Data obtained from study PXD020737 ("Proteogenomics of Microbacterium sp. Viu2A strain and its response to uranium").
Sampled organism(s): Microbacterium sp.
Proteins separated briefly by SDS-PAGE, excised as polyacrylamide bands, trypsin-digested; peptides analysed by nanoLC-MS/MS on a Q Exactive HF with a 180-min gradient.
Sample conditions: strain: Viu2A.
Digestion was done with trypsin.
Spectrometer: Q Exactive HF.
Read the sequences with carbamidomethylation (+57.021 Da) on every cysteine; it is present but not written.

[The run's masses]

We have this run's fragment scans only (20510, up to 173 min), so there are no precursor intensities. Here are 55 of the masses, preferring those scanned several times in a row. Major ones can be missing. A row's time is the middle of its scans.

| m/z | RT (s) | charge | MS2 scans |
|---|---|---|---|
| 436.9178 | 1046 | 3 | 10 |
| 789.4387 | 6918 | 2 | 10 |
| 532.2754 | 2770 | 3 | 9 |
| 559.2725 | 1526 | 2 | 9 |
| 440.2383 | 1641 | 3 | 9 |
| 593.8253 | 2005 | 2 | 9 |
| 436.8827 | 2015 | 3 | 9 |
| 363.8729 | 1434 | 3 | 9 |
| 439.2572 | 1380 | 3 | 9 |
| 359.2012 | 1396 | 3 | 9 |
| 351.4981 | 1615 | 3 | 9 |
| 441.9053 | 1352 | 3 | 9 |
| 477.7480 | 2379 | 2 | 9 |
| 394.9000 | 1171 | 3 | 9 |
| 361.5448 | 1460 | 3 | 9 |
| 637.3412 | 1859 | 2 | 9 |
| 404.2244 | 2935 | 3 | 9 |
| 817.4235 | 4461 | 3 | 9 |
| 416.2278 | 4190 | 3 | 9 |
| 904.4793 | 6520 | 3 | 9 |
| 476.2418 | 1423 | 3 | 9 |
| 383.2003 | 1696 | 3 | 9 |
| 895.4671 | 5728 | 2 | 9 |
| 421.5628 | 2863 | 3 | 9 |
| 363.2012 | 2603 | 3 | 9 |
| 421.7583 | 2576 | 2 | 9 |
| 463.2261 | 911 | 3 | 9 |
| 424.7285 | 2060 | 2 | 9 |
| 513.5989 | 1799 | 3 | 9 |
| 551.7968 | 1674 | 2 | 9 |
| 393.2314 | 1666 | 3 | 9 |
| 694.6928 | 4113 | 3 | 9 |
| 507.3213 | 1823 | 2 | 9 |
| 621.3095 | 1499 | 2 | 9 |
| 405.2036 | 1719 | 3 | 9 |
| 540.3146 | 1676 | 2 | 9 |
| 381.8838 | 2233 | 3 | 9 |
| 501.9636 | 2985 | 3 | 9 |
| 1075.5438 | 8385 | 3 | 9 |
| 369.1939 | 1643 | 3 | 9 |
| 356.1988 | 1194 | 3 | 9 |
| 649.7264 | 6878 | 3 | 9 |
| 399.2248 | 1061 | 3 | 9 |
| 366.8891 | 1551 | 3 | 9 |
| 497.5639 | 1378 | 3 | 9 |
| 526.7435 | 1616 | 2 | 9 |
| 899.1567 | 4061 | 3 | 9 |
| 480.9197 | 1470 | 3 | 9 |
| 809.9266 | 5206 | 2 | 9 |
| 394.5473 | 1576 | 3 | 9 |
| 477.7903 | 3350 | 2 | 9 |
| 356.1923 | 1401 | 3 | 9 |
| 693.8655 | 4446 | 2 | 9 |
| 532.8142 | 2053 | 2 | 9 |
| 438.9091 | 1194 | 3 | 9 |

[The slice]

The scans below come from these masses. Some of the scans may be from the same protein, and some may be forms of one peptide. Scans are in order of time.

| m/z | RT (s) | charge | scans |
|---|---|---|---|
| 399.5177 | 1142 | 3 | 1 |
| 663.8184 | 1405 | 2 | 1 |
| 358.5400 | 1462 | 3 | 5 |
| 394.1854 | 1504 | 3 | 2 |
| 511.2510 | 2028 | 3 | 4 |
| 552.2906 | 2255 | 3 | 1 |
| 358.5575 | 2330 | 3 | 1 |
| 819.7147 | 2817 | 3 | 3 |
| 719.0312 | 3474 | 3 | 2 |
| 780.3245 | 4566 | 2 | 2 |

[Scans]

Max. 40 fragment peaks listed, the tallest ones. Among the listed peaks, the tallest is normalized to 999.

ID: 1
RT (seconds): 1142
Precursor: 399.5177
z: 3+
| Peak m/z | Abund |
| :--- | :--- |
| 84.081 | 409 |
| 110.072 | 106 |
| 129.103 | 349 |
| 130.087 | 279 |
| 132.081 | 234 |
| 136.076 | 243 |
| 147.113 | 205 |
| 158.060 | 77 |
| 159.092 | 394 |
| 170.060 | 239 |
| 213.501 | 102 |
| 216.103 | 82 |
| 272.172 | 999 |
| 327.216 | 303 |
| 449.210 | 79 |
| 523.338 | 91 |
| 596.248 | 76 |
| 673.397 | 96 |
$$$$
Peptide call: YREM[+15.9949]VDDPR
Est. probability: 90%
Other candidates: none found
Protein: Ribonucleoside-diphosphate reductase (nrdE, A0AAJ5VEI5, Microbacterium maritypicum)
Assigned peaks: 272.172 y2, 449.210 b3, 596.248 b4, 216.103 b3-H2O²⁺, 136.076 immonium Y

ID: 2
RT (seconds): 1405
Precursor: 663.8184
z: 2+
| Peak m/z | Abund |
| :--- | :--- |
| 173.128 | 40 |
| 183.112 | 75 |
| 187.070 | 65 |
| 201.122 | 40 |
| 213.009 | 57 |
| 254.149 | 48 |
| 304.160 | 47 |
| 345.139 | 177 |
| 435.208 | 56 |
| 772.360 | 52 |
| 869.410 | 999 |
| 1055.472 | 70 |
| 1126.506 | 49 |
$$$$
Peptide call: ISAGEPGGPQEER
Est. probability: 90%
Other candidates: none found
Protein: DNA 3'-5' helicase (PWF71_04700, A0AAJ5VD16, Microbacterium maritypicum)
Assigned peaks: 304.160 y2, 772.360 y7, 869.410 y8, 435.208 y8²⁺, 1055.472 y10, 1126.506 y11, 201.122 b2, 183.112 b2-H2O, 254.149 b3-H2O, 173.128 a2, 187.070 GE internal, 345.139 SAGE internal

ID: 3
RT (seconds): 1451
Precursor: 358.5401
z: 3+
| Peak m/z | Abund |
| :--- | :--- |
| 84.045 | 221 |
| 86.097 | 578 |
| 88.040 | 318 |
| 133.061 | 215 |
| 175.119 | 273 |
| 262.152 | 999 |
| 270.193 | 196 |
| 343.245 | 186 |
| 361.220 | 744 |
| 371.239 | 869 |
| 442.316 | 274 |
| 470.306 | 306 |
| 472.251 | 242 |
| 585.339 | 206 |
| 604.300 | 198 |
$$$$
Peptide call: RLTVDQVSR
Est. probability: 99%
Other candidates: none found
Protein: NAD(P)H-quinone dehydrogenase (F6W70_15255, A0AAD3ZYS6, Microbacterium maritypicum)
Assigned peaks: 175.119 y1, 262.152 y2, 361.220 y3, 604.300 y5, 270.193 b2, 371.239 b3, 470.306 b4, 585.339 b5, 472.251 y4-NH3, 343.245 a3, 442.316 a4, 84.045 immonium Q-NH3, 86.097 immonium L/I, 88.040 immonium D

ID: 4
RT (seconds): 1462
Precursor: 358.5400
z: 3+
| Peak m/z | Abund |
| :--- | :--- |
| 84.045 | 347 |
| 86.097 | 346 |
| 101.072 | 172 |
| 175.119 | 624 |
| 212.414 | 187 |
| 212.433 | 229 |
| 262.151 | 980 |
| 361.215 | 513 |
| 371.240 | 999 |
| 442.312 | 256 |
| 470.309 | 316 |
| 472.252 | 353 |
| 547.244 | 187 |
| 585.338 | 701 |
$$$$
The same precursor as scan 3 and at about the same time. Shared peaks include that scan's b3, b4, b5, y1, y2 and y3.
Peptide call: RLTVDQVSR
Est. probability: 99%
Other candidates: none found
Protein: NAD(P)H-quinone dehydrogenase (F6W70_15255, A0AAD3ZYS6, Microbacterium maritypicum)
Assigned peaks: 175.119 y1, 262.151 y2, 361.215 y3, 371.240 b3, 470.309 b4, 585.338 b5, 472.252 y4-NH3, 442.312 a4, 84.045 immonium Q-NH3, 86.097 immonium L/I, 101.072 immonium Q

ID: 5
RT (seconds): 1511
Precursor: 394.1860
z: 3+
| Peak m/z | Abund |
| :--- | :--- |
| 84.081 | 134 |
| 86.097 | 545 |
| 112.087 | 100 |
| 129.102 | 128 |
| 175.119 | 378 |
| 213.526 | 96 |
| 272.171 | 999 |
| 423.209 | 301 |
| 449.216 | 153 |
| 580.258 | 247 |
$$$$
Compared with scan 1, this peptide measures about 16.00 Da lighter. Shared peaks include that scan's b3 and y2. Shifted by that mass: that scan's b4 to 580.258.
Peptide call: YREMVDDPR
Est. probability: 99%
Other candidates: none found
Protein: Ribonucleoside-diphosphate reductase (nrdE, A0AAJ5VEI5, Microbacterium maritypicum)
Assigned peaks: 175.119 y1, 272.171 y2, 449.216 b3, 580.258 b4, 112.087 immonium R-NH3

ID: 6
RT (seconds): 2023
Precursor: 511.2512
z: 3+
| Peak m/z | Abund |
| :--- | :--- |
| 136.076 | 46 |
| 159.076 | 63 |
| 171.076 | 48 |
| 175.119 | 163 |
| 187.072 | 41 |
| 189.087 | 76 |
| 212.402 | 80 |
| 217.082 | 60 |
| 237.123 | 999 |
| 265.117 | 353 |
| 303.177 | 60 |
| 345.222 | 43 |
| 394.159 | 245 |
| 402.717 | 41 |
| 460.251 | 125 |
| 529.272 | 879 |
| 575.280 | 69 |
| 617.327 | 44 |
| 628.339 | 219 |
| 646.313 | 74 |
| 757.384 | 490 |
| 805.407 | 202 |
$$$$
Peptide call: SVVPCTIEADEVGR
Est. probability: 90%
Other candidates: none found
Protein: histidine kinase (F6W70_16105, A0AAD3X1R1, Microbacterium maritypicum)
Assigned peaks: 175.119 y1, 460.251 y4, 575.280 y5, 646.313 y6, 757.384 b7

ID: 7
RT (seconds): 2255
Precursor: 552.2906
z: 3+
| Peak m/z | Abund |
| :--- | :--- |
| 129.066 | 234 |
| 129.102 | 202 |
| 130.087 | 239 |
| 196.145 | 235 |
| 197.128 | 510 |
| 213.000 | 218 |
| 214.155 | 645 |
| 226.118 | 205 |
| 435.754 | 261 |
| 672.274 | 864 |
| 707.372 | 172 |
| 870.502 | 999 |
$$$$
Peptide call: HSFADGGIPQQKLEK
Est. probability: 60%
Other candidates: none found
Protein: DNA gyrase subunit B (gyrB, A0A4Y4B511, Microbacterium maritypicum), if the peptide is right
Assigned peaks: 870.502 y7, 435.754 y7²⁺, 672.274 b7, 129.102 y1-H2O, 130.087 y1-NH3, 707.372 y13-NH3²⁺, 226.118 PQ internal

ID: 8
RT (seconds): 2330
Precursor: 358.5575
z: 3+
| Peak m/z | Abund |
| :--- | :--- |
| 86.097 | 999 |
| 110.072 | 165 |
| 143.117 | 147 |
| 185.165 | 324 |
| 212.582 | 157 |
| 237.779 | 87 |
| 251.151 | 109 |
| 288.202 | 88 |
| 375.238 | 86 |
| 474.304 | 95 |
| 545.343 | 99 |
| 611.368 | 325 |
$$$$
Peptide call: LVLHHVLSR
Est. probability: 90%
Other candidates: none found
Protein: Phenylacetic acid degradation protein (paaE, A0A4Y4B7K5, Microbacterium maritypicum)
Assigned peaks: 375.238 y3, 474.304 y4, 611.368 y5, 185.165 a2, 251.151 LH internal, 86.097 immonium L/I, 110.072 immonium H

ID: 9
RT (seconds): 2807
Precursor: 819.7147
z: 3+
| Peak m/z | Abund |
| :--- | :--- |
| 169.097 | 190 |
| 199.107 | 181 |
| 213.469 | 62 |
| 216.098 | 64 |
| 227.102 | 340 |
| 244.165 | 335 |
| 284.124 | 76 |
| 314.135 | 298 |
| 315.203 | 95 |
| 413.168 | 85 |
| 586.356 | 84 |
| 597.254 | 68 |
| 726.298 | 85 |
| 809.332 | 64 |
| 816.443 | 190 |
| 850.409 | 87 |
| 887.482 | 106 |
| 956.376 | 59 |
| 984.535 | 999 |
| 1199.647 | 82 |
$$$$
Peptide call: PESPADETESNTGGTPATEGTIAPK
Est. probability: 99%
Other candidates: none found
Protein: DNA gyrase subunit B (gyrB, A0A4Y4B511, Microbacterium maritypicum)
Assigned peaks: 244.165 y2, 315.203 y3, 586.356 y6, 816.443 y8, 887.482 y9, 984.535 y10, 1199.647 y13, 227.102 b2, 314.135 b3, 597.254 b6, 726.298 b7, 956.376 b9, 809.332 b8-H2O, 199.107 a2, 169.097 PA internal, 216.098 NT internal, 284.124 PAD internal, 413.168 PADE internal

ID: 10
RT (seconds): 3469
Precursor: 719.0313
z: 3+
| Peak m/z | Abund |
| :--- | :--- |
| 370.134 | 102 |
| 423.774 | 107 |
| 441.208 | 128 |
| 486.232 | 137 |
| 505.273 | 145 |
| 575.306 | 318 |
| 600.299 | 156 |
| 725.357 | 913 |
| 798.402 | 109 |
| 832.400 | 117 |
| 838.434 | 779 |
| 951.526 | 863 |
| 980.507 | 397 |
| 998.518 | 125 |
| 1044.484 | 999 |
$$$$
Peptide call: LDDKGAPTVTIPDGEAPTETK
Est. probability: 90%
Other candidates: none found
Protein: Peptidyl-prolyl cis-trans isomerase (F6W70_06600, A0AAD3X4C4, Microbacterium maritypicum)
Assigned peaks: 575.306 y5, 832.400 y8, 1044.484 y10, 600.299 b6, 798.402 b8, 998.518 b10, 980.507 b10-H2O

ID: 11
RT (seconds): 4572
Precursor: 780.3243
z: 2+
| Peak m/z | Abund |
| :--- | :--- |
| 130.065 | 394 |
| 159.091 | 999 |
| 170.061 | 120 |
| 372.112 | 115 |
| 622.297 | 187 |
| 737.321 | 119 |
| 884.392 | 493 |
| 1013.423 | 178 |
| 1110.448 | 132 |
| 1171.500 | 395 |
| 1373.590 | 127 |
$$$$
Peptide call: WSDGTEFDSSWSR
Est. probability: 90%
Other candidates: none found
Protein: Peptidyl-prolyl cis-trans isomerase (F6W70_06600, A0AAD3X4C4, Microbacterium maritypicum)
Assigned peaks: 622.297 y5, 737.321 y6, 884.392 y7, 1013.423 y8, 1171.500 y10, 159.091 immonium W

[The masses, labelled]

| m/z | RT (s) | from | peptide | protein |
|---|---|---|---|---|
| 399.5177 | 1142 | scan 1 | YREM[+15.9949]VDDPR | nrdE |
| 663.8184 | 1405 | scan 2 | ISAGEPGGPQEER | DNA 3'-5' helicase (A0AAJ5VD16) |
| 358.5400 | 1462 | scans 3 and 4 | RLTVDQVSR | NAD(P)H-quinone dehydrogenase (A0AAD3ZYS6) |
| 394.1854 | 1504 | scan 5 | YREMVDDPR | nrdE |
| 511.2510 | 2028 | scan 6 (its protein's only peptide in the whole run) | SVVPCTIEADEVGR | histidine kinase (A0AAD3X1R1) (rests on one peptide) |
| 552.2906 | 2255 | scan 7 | HSFADGGIPQQKLEK (uncertain) | gyrB, if the peptide is right |
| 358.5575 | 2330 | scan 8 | LVLHHVLSR | paaE |
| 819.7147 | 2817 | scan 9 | PESPADETESNTGGTPATEGTIAPK | gyrB |
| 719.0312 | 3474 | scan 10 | LDDKGAPTVTIPDGEAPTETK | Peptidyl-prolyl cis-trans isomerase (A0AAD3X4C4) |
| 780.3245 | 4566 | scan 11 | WSDGTEFDSSWSR | Peptidyl-prolyl cis-trans isomerase (A0AAD3X4C4) |

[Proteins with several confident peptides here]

- Scans 10 and 11: 2 peptides of Peptidyl-prolyl cis-trans isomerase (F6W70_06600, A0AAD3X4C4, Microbacterium maritypicum). These scans cover residues 193-213 and 240-252 of its 320 residues.